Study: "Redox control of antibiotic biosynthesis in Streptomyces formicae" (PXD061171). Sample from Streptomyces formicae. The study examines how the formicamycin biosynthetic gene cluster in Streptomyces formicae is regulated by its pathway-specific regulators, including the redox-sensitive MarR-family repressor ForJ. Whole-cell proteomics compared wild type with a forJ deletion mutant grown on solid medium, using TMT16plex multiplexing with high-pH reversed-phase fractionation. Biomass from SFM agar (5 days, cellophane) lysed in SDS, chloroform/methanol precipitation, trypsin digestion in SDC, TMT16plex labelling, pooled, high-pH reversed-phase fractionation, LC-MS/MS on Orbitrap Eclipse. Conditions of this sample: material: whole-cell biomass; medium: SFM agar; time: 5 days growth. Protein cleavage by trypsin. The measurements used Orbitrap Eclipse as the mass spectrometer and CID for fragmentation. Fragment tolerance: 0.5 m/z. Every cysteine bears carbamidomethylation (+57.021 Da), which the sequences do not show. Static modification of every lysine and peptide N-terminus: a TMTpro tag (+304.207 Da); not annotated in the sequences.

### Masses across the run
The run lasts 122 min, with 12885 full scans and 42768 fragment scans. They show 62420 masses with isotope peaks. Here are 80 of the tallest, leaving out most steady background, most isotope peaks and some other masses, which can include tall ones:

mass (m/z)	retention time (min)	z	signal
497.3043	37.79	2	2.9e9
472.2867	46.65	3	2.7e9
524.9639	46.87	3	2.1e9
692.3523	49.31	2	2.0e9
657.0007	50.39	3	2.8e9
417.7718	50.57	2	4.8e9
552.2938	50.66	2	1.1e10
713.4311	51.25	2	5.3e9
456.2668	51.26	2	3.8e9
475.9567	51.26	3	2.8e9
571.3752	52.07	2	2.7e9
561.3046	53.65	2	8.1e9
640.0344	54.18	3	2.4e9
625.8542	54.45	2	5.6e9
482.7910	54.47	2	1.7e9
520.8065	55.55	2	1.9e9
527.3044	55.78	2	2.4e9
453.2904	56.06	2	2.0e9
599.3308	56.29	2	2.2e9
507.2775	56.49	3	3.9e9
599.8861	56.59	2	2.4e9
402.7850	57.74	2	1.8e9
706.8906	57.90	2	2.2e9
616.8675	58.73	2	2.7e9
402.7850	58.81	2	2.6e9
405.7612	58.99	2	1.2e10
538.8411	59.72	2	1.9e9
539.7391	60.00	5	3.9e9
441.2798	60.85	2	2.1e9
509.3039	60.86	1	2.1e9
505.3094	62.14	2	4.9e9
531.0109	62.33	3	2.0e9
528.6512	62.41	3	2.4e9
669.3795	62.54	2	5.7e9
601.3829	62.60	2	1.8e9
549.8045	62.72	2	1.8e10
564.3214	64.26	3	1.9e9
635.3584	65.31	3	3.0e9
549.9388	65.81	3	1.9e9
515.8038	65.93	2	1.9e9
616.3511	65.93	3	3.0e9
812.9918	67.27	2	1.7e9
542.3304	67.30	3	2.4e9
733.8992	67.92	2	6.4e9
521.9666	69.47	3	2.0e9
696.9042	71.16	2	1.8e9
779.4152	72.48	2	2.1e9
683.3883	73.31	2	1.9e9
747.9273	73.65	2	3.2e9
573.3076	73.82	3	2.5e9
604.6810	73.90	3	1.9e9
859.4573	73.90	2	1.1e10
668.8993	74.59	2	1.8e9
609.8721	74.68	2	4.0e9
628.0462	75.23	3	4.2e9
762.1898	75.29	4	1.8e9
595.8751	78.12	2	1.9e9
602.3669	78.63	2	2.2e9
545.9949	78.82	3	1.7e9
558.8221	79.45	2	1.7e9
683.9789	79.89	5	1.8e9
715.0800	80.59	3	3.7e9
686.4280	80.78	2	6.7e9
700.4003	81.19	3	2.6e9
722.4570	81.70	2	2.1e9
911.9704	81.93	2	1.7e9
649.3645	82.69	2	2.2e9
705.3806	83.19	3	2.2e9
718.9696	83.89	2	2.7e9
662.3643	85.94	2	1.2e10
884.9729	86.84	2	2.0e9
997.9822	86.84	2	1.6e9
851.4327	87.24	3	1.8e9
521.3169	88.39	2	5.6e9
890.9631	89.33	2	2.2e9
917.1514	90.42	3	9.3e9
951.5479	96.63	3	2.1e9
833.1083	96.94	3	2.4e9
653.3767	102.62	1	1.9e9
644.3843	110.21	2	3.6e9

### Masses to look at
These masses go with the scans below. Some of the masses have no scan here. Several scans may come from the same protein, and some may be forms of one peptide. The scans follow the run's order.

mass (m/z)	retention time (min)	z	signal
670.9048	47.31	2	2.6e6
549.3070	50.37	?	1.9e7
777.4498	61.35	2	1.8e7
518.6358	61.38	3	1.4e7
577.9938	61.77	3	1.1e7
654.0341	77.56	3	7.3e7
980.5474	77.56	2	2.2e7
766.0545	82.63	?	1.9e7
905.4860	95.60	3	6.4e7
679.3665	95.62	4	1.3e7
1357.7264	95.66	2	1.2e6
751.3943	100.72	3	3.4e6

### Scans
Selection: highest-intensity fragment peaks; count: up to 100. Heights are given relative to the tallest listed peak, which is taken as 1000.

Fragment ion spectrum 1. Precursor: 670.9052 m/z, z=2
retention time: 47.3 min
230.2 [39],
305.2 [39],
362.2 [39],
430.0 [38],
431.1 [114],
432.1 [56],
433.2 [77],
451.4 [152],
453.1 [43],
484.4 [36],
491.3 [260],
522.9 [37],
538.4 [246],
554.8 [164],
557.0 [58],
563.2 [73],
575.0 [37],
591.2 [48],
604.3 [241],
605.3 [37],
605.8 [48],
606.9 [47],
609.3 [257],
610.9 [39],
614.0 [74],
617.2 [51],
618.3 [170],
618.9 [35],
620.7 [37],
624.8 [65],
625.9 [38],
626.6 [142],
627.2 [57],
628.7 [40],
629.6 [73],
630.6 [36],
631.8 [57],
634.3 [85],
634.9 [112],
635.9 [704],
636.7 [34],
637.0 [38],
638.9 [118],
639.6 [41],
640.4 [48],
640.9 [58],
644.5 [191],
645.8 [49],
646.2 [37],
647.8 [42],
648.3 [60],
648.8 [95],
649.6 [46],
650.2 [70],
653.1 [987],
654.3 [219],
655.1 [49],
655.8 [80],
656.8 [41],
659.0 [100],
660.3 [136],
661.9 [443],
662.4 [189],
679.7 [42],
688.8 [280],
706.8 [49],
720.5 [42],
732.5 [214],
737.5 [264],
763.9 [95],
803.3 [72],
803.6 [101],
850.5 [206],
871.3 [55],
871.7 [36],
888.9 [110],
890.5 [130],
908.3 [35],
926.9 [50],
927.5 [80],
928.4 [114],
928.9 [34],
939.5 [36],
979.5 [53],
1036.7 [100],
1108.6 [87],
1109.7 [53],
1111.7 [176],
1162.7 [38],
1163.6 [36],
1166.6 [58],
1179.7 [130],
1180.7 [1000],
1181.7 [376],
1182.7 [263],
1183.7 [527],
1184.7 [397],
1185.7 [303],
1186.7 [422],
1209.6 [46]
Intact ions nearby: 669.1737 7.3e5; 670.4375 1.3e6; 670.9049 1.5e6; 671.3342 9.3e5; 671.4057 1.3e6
Interpreted peaks: 451.4: y(1) +K; 538.4: y(2) +S; 609.3: y(3) +A; 737.5: y(4) +Q; 850.5: y(5) +I; 979.5: y(6) +E; 362.2: b(1) +G; 491.3: b(2) +E; 604.3: b(3) +I; 732.5: b(4) +Q; 803.6: b(5) +A; 890.5: b(6) +S; 720.5: y(4)-17; 661.9: parent-18^2+; 605.3: b(3) iso1
Peptide matches:
  GEIQASK, 0.99
From: Sugar ABC transporter, sugar-binding protein (KY5_1999c, A0A291Q6B2)

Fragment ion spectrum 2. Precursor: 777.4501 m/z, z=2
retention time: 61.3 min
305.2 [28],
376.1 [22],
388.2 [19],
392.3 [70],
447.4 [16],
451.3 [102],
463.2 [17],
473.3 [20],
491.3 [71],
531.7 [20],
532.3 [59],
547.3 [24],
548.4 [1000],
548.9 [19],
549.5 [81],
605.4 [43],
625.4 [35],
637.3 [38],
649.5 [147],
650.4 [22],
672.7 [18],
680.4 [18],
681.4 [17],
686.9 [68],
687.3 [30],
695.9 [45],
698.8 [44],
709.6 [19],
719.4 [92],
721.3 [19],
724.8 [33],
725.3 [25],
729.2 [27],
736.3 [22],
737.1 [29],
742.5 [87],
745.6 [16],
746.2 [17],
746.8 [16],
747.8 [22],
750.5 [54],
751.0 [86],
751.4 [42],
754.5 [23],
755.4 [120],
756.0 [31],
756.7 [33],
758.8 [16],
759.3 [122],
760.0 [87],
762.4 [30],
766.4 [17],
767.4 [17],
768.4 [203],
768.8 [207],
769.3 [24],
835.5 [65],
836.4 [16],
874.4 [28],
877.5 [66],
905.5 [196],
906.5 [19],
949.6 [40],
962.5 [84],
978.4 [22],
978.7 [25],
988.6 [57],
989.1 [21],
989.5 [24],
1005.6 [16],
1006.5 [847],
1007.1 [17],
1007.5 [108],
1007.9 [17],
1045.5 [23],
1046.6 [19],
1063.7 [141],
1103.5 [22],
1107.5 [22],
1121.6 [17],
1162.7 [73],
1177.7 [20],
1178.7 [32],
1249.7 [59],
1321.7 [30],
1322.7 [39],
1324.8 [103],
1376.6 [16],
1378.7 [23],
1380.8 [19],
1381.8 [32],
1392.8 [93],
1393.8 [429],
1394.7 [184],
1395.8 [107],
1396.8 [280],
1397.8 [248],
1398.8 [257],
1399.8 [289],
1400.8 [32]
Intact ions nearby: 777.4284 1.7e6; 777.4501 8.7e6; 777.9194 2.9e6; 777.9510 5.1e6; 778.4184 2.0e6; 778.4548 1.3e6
Interpreted peaks: 451.3: y(1) +K; 649.5: y(3) +TP; 835.5: y(4) +W; 949.6: y(5) +N; 1006.5: y(6) +G; 1063.7: y(7) +G; 532.3: y(7)^2+; 1162.7: y(8) +V; 392.3: b(1) +S; 491.3: b(2) +V; 605.4: b(4) +GG; 719.4: b(5) +N; 905.5: b(6) +W; 1103.5: b(8) +TP; 473.3: b(2)-18; 877.5: a(6); 548.4: y(2) or b(3); 768.4: parent-18^2+; 650.4: y(3) iso1; 836.4: y(4) iso1; 906.5: b(6) iso1
Peptide matches:
  SVGGNWTPK, 0.99
From: Sugar ABC transporter, sugar-binding protein (KY5_1999c, A0A291Q6B2)

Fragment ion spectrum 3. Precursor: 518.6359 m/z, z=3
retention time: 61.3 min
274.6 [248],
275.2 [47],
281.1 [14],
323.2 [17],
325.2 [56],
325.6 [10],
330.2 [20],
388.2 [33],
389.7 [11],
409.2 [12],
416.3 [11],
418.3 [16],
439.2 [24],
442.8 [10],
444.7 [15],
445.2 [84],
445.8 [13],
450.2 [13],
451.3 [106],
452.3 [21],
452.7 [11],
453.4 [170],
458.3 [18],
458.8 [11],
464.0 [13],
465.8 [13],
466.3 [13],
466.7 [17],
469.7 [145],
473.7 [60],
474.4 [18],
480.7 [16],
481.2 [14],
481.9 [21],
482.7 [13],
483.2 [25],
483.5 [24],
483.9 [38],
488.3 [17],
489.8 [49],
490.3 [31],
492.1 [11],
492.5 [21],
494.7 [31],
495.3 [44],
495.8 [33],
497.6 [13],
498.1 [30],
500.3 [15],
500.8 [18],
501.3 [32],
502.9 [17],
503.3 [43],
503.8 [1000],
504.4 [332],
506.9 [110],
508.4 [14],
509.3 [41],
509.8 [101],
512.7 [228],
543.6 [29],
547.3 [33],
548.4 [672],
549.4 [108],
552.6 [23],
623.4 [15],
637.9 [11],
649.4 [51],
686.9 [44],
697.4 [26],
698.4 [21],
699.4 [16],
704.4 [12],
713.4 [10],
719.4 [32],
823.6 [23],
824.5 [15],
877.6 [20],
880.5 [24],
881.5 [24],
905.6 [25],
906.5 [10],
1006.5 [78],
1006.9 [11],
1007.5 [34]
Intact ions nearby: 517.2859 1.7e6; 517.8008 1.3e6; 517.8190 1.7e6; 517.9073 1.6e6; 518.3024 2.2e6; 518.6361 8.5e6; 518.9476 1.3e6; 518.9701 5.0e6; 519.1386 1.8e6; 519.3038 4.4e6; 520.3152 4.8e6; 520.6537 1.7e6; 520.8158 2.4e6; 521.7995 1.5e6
Same neutral mass as scan 2, at another charge and at about the same time. The peaks in common include scan 2's b(5), b(6), y(1) and y(3).
Interpreted peaks: 451.3: y(1) +K; 548.4: y(2) +P; 649.4: y(3) +T; 325.2: y(3)^2+; 719.4: b(5); 905.6: b(6) +W; 453.4: b(6)^2+; 274.6: y(2)^2+ or b(3)^2+; 503.8: y(6)^2+ or b(7)^2+; 512.7: parent-18^3+; 452.3: y(1) iso1; 549.4: y(2) iso1; 906.5: b(6) iso1
Peptide matches:
  SVGGNWTPK, 0.95
From: Sugar ABC transporter, sugar-binding protein (KY5_1999c, A0A291Q6B2)

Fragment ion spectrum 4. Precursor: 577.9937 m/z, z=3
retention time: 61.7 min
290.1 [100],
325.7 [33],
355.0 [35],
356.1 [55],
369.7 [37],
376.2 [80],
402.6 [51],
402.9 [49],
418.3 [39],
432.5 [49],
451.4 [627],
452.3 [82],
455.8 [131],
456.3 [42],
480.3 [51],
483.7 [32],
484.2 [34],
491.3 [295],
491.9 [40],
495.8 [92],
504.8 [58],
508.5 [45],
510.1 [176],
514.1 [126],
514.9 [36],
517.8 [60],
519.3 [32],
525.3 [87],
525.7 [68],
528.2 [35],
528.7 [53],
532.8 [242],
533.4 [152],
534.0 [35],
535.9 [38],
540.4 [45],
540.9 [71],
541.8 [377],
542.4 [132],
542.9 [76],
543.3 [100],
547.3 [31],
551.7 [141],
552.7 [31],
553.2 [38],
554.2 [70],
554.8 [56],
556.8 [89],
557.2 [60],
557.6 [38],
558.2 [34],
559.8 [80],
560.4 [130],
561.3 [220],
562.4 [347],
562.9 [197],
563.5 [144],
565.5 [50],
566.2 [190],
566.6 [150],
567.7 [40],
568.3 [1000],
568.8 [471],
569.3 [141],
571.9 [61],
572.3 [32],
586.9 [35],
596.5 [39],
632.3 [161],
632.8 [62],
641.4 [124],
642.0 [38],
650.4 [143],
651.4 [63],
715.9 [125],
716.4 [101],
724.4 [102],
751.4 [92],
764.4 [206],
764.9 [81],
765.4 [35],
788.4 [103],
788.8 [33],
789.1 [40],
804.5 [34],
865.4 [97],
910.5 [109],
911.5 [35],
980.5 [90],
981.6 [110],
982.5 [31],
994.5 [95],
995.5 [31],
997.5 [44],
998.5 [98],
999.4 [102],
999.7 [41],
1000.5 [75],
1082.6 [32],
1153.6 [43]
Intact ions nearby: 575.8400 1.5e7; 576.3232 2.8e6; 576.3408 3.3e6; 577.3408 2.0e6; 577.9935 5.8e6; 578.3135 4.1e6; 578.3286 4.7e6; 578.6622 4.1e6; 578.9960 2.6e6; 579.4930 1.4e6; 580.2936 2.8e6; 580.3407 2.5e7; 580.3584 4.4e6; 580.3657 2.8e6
Interpreted peaks: 451.4: y(1) +K; 650.4: y(3) +AQ; 751.4: y(4) +T; 376.2: y(4)^2+; 504.8: y(6)^2+ +WA; 568.8: y(7)^2+ +Q; 596.5: b(2) +YQ; 724.4: b(3) +Q; 910.5: b(4) +W; 455.8: b(4)^2+; 981.6: b(5) +A; 491.3: b(5)^2+; 1082.6: b(6) +T; 541.8: b(6)^2+; 1153.6: b(7) +A; 641.4: b(8)^2+ +Q; 561.3: y(2)-18; 562.4: y(2)-17; 532.8: b(6)-18^2+; 568.3: a(2) or b(7)-18^2+; 632.3: y(3)-18 or b(8)-18^2+; 452.3: y(1) iso1; 651.4: y(3) iso1; 911.5: b(4) iso1; 982.5: b(5) iso1
Peptide matches:
  YQQWATAQK, 0.99
From: Sugar ABC transporter, sugar-binding protein (KY5_1999c, A0A291Q6B2)

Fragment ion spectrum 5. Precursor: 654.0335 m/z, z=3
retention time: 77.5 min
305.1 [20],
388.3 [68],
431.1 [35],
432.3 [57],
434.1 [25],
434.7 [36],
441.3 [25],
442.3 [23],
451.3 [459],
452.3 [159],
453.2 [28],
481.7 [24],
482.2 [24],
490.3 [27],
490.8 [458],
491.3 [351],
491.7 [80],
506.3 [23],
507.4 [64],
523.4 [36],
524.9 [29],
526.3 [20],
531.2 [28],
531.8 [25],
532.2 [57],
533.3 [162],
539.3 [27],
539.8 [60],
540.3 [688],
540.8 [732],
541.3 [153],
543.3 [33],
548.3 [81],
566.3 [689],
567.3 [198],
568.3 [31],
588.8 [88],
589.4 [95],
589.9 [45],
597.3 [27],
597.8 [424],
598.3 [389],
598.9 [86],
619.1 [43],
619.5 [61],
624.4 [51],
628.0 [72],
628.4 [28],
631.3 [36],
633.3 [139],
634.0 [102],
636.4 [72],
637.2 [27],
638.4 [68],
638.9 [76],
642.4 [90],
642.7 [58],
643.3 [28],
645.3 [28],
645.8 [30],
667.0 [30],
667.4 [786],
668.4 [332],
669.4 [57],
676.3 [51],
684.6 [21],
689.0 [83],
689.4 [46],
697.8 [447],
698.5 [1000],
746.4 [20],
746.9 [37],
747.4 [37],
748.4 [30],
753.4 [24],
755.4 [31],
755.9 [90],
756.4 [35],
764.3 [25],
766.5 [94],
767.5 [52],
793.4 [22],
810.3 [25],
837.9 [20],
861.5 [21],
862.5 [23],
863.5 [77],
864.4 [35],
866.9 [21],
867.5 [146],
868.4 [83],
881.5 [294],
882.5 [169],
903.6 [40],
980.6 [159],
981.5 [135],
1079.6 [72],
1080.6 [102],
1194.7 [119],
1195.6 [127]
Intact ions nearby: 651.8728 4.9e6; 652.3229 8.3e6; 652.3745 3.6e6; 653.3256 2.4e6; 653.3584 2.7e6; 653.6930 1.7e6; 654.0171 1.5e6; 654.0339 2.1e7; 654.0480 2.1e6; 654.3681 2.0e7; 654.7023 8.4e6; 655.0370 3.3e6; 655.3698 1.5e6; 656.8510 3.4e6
Interpreted peaks: 451.3: y(1) +K; 566.3: y(2) +D; 667.4: y(3) +T; 766.5: y(4) +V; 881.5: y(5) +D; 523.4: b(2) +FA; 753.4: b(4) +ET; 867.5: b(6) +GG; 1079.6: b(8) +LV; 540.3: b(8)^2+; 1194.7: b(9) +D; 597.8: b(9)^2+; 697.8: b(11)^2+ +VT; 548.3: y(2)-18; 863.5: y(5)-18; 588.8: b(9)-18^2+; 689.0: b(11)-18^2+; 624.4: a(3); 490.8: y(6)^2+ or b(7)^2+; 980.6: y(6) or b(7); 567.3: y(2) iso1; 668.4: y(3) iso1; 767.5: y(4) iso1; 864.4: y(5)-18 iso1; 868.4: b(6) iso1; 882.5: y(5) iso1
Peptide matches:
  FAETGGLVDVTDK, 0.99
From: Sugar ABC transporter, sugar-binding protein (KY5_1999c, A0A291Q6B2)

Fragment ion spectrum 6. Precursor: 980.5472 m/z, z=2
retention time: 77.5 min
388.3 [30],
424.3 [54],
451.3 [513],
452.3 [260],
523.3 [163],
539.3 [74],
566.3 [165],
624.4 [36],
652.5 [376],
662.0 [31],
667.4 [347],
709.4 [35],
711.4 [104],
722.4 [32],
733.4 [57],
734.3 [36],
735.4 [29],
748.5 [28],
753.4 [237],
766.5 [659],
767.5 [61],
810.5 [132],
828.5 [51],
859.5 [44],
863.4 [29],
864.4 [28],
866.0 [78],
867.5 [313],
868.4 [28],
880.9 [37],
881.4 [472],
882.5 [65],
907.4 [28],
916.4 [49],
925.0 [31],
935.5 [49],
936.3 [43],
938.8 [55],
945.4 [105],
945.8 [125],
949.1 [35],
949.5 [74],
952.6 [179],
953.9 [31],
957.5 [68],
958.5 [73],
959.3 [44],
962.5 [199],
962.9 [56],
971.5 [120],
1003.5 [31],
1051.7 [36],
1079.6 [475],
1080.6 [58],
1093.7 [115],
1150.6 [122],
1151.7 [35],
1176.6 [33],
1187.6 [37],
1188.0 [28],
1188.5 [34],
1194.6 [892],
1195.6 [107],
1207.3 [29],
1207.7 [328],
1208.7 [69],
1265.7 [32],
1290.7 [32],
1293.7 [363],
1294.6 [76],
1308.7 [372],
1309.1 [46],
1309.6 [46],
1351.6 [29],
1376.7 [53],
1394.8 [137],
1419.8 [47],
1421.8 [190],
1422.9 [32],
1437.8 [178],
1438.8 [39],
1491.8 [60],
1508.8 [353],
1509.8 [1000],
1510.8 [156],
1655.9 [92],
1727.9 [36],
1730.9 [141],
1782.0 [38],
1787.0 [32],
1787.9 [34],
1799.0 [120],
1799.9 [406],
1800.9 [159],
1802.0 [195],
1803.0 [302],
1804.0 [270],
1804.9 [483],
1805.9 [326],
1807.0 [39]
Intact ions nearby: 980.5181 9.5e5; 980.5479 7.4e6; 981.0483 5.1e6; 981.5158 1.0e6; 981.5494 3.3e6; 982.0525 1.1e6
Same neutral mass as scan 5, at another charge and at about the same time. Recurring here: that scan's b(6), b(8), b(9), y(1), y(2), y(3), y(4) and y(5).
Interpreted peaks: 451.3: y(1) +K; 566.3: y(2) +D; 667.4: y(3) +T; 766.5: y(4) +V; 881.4: y(5) +D; 1093.7: y(7) +LV; 1150.6: y(8) +G; 1207.7: y(9) +G; 1308.7: y(10) +T; 1437.8: y(11) +E; 1508.8: y(12) +A; 452.3: b(1) +F; 523.3: b(2) +A; 652.5: b(3) +E; 753.4: b(4) +T; 810.5: b(5) +G; 867.5: b(6) +G; 1079.6: b(8) +LV; 1194.6: b(9) +D; 1293.7: b(10) +V; 1394.8: b(11) +T; 1509.8: b(12) +D; 748.5: y(4)-18; 863.4: y(5)-18; 1290.7: y(10)-18; 1419.8: y(11)-18; 1176.6: b(9)-18; 1376.7: b(11)-18; 424.3: a(1); 624.4: a(3); 952.6: a(7); 1051.7: a(8); 1265.7: a(10); 962.5: b(7)-18 or y(6)-18; 971.5: parent-18^2+; 767.5: y(4) iso1; 868.4: b(6) iso1; 882.5: y(5) iso1; 1080.6: b(8) iso1; 1151.7: y(8) iso1; 1195.6: b(9) iso1; 1208.7: y(9) iso1; 1294.6: b(10) iso1; 1438.8: y(11) iso1; 1510.8: b(12) iso1
Peptide matches:
  FAETGGLVDVTDK, 0.99
From: Sugar ABC transporter, sugar-binding protein (KY5_1999c, A0A291Q6B2)

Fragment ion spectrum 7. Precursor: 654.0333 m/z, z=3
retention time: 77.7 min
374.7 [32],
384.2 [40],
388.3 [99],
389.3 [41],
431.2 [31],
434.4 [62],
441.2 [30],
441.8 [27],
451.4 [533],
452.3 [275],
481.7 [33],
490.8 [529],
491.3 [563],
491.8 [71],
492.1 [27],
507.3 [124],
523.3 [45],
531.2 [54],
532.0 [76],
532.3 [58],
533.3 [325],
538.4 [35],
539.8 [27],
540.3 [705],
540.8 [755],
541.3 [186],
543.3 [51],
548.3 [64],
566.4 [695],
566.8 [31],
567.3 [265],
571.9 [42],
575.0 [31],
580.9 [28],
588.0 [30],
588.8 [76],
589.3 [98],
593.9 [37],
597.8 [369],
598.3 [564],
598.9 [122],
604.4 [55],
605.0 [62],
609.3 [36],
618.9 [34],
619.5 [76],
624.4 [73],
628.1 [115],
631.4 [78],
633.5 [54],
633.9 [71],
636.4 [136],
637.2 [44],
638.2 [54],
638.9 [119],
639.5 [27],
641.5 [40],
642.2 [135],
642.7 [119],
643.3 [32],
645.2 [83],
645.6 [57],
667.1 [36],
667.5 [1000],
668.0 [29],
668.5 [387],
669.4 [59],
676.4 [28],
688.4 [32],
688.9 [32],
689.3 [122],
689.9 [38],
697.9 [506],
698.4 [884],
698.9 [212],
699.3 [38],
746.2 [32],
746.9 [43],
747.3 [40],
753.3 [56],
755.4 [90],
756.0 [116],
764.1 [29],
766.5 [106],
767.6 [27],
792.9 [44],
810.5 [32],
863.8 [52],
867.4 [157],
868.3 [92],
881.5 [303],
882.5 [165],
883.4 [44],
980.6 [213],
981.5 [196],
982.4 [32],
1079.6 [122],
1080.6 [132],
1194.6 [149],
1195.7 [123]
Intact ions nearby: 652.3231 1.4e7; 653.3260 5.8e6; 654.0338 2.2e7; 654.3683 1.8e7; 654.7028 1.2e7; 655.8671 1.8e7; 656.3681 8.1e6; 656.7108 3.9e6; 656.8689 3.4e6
Same precursor as scan 5 and at about the same time. Recurring here: that scan's b(9), b(9)^2+, b(11)^2+, y(1), y(2), y(3), y(4) and y(5).
Interpreted peaks: 451.4: y(1) +K; 566.4: y(2) +D; 667.5: y(3) +T; 766.5: y(4) +V; 881.5: y(5) +D; 604.4: y(9)^2+; 523.3: b(2) +FA; 810.5: b(5) +ETG; 867.4: b(6) +G; 1079.6: b(8) +LV; 540.3: b(8)^2+; 1194.6: b(9) +D; 598.3: b(9)^2+; 697.9: b(11)^2+ +VT; 624.4: a(3); 490.8: y(6)^2+ or b(7)^2+; 755.4: b(12)^2+ or y(12)^2+; 980.6: y(6) or b(7); 767.6: y(4) iso1; 868.3: b(6) iso1; 882.5: y(5) iso1; 1195.7: b(9) iso1
Peptide matches:
  FAETGGLVDVTDK, 0.99
From: Sugar ABC transporter, sugar-binding protein (KY5_1999c, A0A291Q6B2)

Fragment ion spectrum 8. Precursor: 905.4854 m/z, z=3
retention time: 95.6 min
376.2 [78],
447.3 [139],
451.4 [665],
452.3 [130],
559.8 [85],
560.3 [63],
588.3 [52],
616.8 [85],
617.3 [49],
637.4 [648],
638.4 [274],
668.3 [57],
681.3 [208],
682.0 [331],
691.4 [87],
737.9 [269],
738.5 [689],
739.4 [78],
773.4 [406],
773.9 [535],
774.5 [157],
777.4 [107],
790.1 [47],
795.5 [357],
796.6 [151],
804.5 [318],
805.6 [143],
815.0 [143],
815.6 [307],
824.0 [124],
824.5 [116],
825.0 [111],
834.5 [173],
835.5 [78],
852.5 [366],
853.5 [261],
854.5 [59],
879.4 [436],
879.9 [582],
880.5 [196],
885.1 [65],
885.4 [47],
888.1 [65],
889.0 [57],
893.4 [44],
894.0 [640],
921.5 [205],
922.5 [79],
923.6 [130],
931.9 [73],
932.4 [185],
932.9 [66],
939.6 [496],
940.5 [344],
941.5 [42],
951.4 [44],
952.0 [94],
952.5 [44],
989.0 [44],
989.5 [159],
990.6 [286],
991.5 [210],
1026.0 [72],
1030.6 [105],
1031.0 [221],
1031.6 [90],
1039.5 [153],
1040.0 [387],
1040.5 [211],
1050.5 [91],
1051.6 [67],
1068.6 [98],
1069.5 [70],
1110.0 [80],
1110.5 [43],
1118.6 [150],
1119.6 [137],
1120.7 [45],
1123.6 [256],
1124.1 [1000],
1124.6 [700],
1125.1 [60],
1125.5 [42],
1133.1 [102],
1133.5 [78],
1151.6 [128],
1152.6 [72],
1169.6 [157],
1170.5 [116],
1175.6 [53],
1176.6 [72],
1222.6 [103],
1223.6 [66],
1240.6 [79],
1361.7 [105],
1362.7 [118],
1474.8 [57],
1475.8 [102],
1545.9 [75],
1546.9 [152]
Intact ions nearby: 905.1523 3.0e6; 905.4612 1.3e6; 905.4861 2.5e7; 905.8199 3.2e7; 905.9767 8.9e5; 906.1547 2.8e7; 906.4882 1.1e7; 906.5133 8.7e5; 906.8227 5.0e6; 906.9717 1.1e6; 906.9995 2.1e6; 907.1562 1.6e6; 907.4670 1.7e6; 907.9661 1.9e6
Interpreted peaks: 451.4: y(1) +K; 637.4: y(2) +W; 738.5: y(3) +T; 795.5: y(4) +G; 852.5: y(5) +G; 939.6: y(6) +S; 1068.6: y(7) +E; 1169.6: y(8) +T; 1240.6: y(9) +A; 376.2: b(1) +A; 447.3: b(2) +A; 691.4: b(4) +PF; 804.5: b(5) +I; 990.6: b(6) +W; 1118.6: b(8) +GA; 1175.6: b(9) +G; 616.8: b(10)^2+ +G; 1361.7: b(11) +E; 681.3: b(11)^2+; 1474.8: b(12) +L; 737.9: b(12)^2+; 1545.9: b(13) +A; 773.9: b(13)^2+; 824.0: b(14)^2+ +T; 989.5: b(18)^2+; 1039.5: b(19)^2+ +T; 777.4: y(4)-18; 921.5: y(6)-18; 1050.5: y(7)-18; 1151.6: y(8)-18; 1222.6: y(9)-18; 790.1: y(13)-18^2+; 815.0: b(14)-18^2+; 879.4: b(15)-18^2+; 1123.6: b(20)-18^2+; 834.5: y(14)^2+ or y(5)-18; 1030.6: b(19)-18^2+ or b(7)-17; 452.3: y(1) iso1; 638.4: y(2) iso1; 739.4: y(3) iso1; 796.6: y(4) iso1; 805.6: b(5) iso1; 940.5: y(6) iso1; 991.5: b(6) iso1; 1069.5: y(7) iso1; 1152.6: y(8)-18 iso1; 1170.5: y(8) iso1
Peptide matches:
  AAPFIWGAGGELATESGGTWK, 0.99
From: Sugar ABC transporter, sugar-binding protein (KY5_1999c, A0A291Q6B2)

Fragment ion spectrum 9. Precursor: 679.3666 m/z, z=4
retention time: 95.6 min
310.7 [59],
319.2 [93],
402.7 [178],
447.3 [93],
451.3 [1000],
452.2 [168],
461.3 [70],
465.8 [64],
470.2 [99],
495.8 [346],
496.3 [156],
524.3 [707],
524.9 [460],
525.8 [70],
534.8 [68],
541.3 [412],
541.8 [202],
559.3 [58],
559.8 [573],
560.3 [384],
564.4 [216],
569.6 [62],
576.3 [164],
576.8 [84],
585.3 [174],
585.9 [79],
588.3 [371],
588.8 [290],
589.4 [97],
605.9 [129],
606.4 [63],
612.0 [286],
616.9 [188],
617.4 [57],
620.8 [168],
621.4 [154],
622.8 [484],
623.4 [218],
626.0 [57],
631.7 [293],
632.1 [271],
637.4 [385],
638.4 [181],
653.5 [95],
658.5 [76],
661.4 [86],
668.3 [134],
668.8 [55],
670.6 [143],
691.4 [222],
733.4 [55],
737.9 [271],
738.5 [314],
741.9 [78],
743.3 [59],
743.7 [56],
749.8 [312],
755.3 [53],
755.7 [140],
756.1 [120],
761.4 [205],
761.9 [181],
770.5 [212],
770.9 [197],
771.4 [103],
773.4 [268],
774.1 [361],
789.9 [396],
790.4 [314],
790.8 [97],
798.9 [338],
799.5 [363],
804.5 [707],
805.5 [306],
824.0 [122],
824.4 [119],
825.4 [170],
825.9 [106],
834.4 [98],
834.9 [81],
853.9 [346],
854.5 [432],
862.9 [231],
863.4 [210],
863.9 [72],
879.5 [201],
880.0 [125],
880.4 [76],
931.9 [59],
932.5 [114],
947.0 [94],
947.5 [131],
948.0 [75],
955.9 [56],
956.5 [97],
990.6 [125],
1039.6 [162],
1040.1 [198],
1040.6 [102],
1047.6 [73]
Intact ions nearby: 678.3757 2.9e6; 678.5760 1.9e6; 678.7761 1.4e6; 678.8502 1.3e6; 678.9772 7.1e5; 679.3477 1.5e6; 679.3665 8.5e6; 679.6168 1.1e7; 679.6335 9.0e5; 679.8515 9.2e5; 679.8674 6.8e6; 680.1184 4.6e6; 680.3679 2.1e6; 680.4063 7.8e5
Same neutral mass as scan 8, at another charge and at about the same time. The peaks in common include scan 8's b(10)^2+, b(12)^2+, b(13)^2+, b(14)^2+, b(19)^2+, y(1), y(2) and y(3).
Interpreted peaks: 451.3: y(1) +K; 637.4: y(2) +W; 738.5: y(3) +T; 534.8: y(7)^2+; 741.9: y(11)^2+; 770.5: y(12)^2+ +G; 798.9: y(13)^2+ +G; 862.9: y(15)^2+ +GA; 955.9: y(16)^2+ +W; 447.3: b(2) +AA; 691.4: b(4) +PF; 804.5: b(5) +I; 990.6: b(6) +W; 1047.6: b(7) +G; 616.9: b(10)^2+ +AGG; 737.9: b(12)^2+ +EL; 773.4: b(13)^2+ +A; 824.0: b(14)^2+ +T; 931.9: b(16)^2+ +ES; 1039.6: b(19)^2+ +GGT; 834.4: y(14)^2+ or y(5)-18; 452.2: y(1) iso1; 638.4: y(2) iso1; 805.5: b(5) iso1
Peptide matches:
  AAPFIWGAGGELATESGGTWK, 0.99
From: Sugar ABC transporter, sugar-binding protein (KY5_1999c, A0A291Q6B2)

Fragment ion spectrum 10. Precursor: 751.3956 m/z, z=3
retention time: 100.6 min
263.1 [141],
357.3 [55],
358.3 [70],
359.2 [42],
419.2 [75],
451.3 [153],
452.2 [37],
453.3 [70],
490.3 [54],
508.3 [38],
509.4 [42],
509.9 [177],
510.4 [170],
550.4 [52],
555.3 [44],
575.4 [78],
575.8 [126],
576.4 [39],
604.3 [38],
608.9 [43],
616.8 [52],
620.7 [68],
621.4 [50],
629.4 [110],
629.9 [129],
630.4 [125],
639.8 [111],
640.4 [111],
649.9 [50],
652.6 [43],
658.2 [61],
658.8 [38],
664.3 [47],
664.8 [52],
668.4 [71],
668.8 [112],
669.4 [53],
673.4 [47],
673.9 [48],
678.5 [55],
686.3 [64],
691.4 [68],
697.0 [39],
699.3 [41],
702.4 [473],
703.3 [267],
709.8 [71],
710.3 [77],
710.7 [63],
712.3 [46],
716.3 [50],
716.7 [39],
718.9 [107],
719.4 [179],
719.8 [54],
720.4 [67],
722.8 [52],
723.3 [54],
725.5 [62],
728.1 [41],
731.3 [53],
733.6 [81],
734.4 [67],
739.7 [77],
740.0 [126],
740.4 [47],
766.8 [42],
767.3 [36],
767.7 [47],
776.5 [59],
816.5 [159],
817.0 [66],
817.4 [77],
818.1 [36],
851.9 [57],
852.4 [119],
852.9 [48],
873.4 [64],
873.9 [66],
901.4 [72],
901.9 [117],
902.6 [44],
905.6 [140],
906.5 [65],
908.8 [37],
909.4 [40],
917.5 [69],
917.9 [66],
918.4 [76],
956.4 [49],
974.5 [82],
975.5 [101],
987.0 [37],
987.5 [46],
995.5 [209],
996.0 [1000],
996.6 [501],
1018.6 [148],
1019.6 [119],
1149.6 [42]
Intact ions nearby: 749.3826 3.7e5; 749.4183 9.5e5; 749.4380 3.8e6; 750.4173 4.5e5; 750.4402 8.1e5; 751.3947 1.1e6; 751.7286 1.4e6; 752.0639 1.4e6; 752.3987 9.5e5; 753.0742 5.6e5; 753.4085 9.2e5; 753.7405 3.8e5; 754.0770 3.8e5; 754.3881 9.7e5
Interpreted peaks: 263.1: y(2) +PF; 419.2: y(3) +R; 490.3: y(4) +A; 702.4: y(6) +PD; 816.5: y(7) +N; 974.5: y(9) +GT; 719.4: b(4); 905.6: b(5) +W; 1018.6: b(6) +I; 509.9: b(6)^2+; 1149.6: b(7) +M; 639.8: b(8)^2+ +E; 668.8: b(9)^2+ +G; 718.9: b(10)^2+ +T; 996.0: b(15)^2+; 703.3: y(6) iso1; 906.5: b(5) iso1; 1019.6: b(6) iso1
Peptide matches:
  TLTVWIMEGTNPDARPF, 0.99
From: Sugar ABC transporter, sugar-binding protein (KY5_1999c, A0A291Q6B2)

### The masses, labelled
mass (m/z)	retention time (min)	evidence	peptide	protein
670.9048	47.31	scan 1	GEIQASK	Sugar ABC transporter, sugar-binding protein (A0A291Q6B2)
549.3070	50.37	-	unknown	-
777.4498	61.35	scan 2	SVGGNWTPK	Sugar ABC transporter, sugar-binding protein (A0A291Q6B2)
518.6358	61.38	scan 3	SVGGNWTPK	Sugar ABC transporter, sugar-binding protein (A0A291Q6B2)
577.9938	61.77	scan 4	YQQWATAQK	Sugar ABC transporter, sugar-binding protein (A0A291Q6B2)
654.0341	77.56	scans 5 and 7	FAETGGLVDVTDK	Sugar ABC transporter, sugar-binding protein (A0A291Q6B2)
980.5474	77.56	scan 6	FAETGGLVDVTDK	Sugar ABC transporter, sugar-binding protein (A0A291Q6B2)
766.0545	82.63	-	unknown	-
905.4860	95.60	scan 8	AAPFIWGAGGELATESGGTWK	Sugar ABC transporter, sugar-binding protein (A0A291Q6B2)
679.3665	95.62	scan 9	AAPFIWGAGGELATESGGTWK	Sugar ABC transporter, sugar-binding protein (A0A291Q6B2)
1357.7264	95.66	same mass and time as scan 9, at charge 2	AAPFIWGAGGELATESGGTWK	Sugar ABC transporter, sugar-binding protein (A0A291Q6B2)
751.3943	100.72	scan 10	TLTVWIMEGTNPDARPF	Sugar ABC transporter, sugar-binding protein (A0A291Q6B2)

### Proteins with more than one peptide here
- Scans 1, 2, 3, 4, 5, 6, 7, 8, 9 and 10: 6 peptides of Sugar ABC transporter, sugar-binding protein (KY5_1999c, A0A291Q6B2). These scans cover residues 40-56, 76-84, 111-123, 207-227, 276-284 and 392-398 of its 433 residues.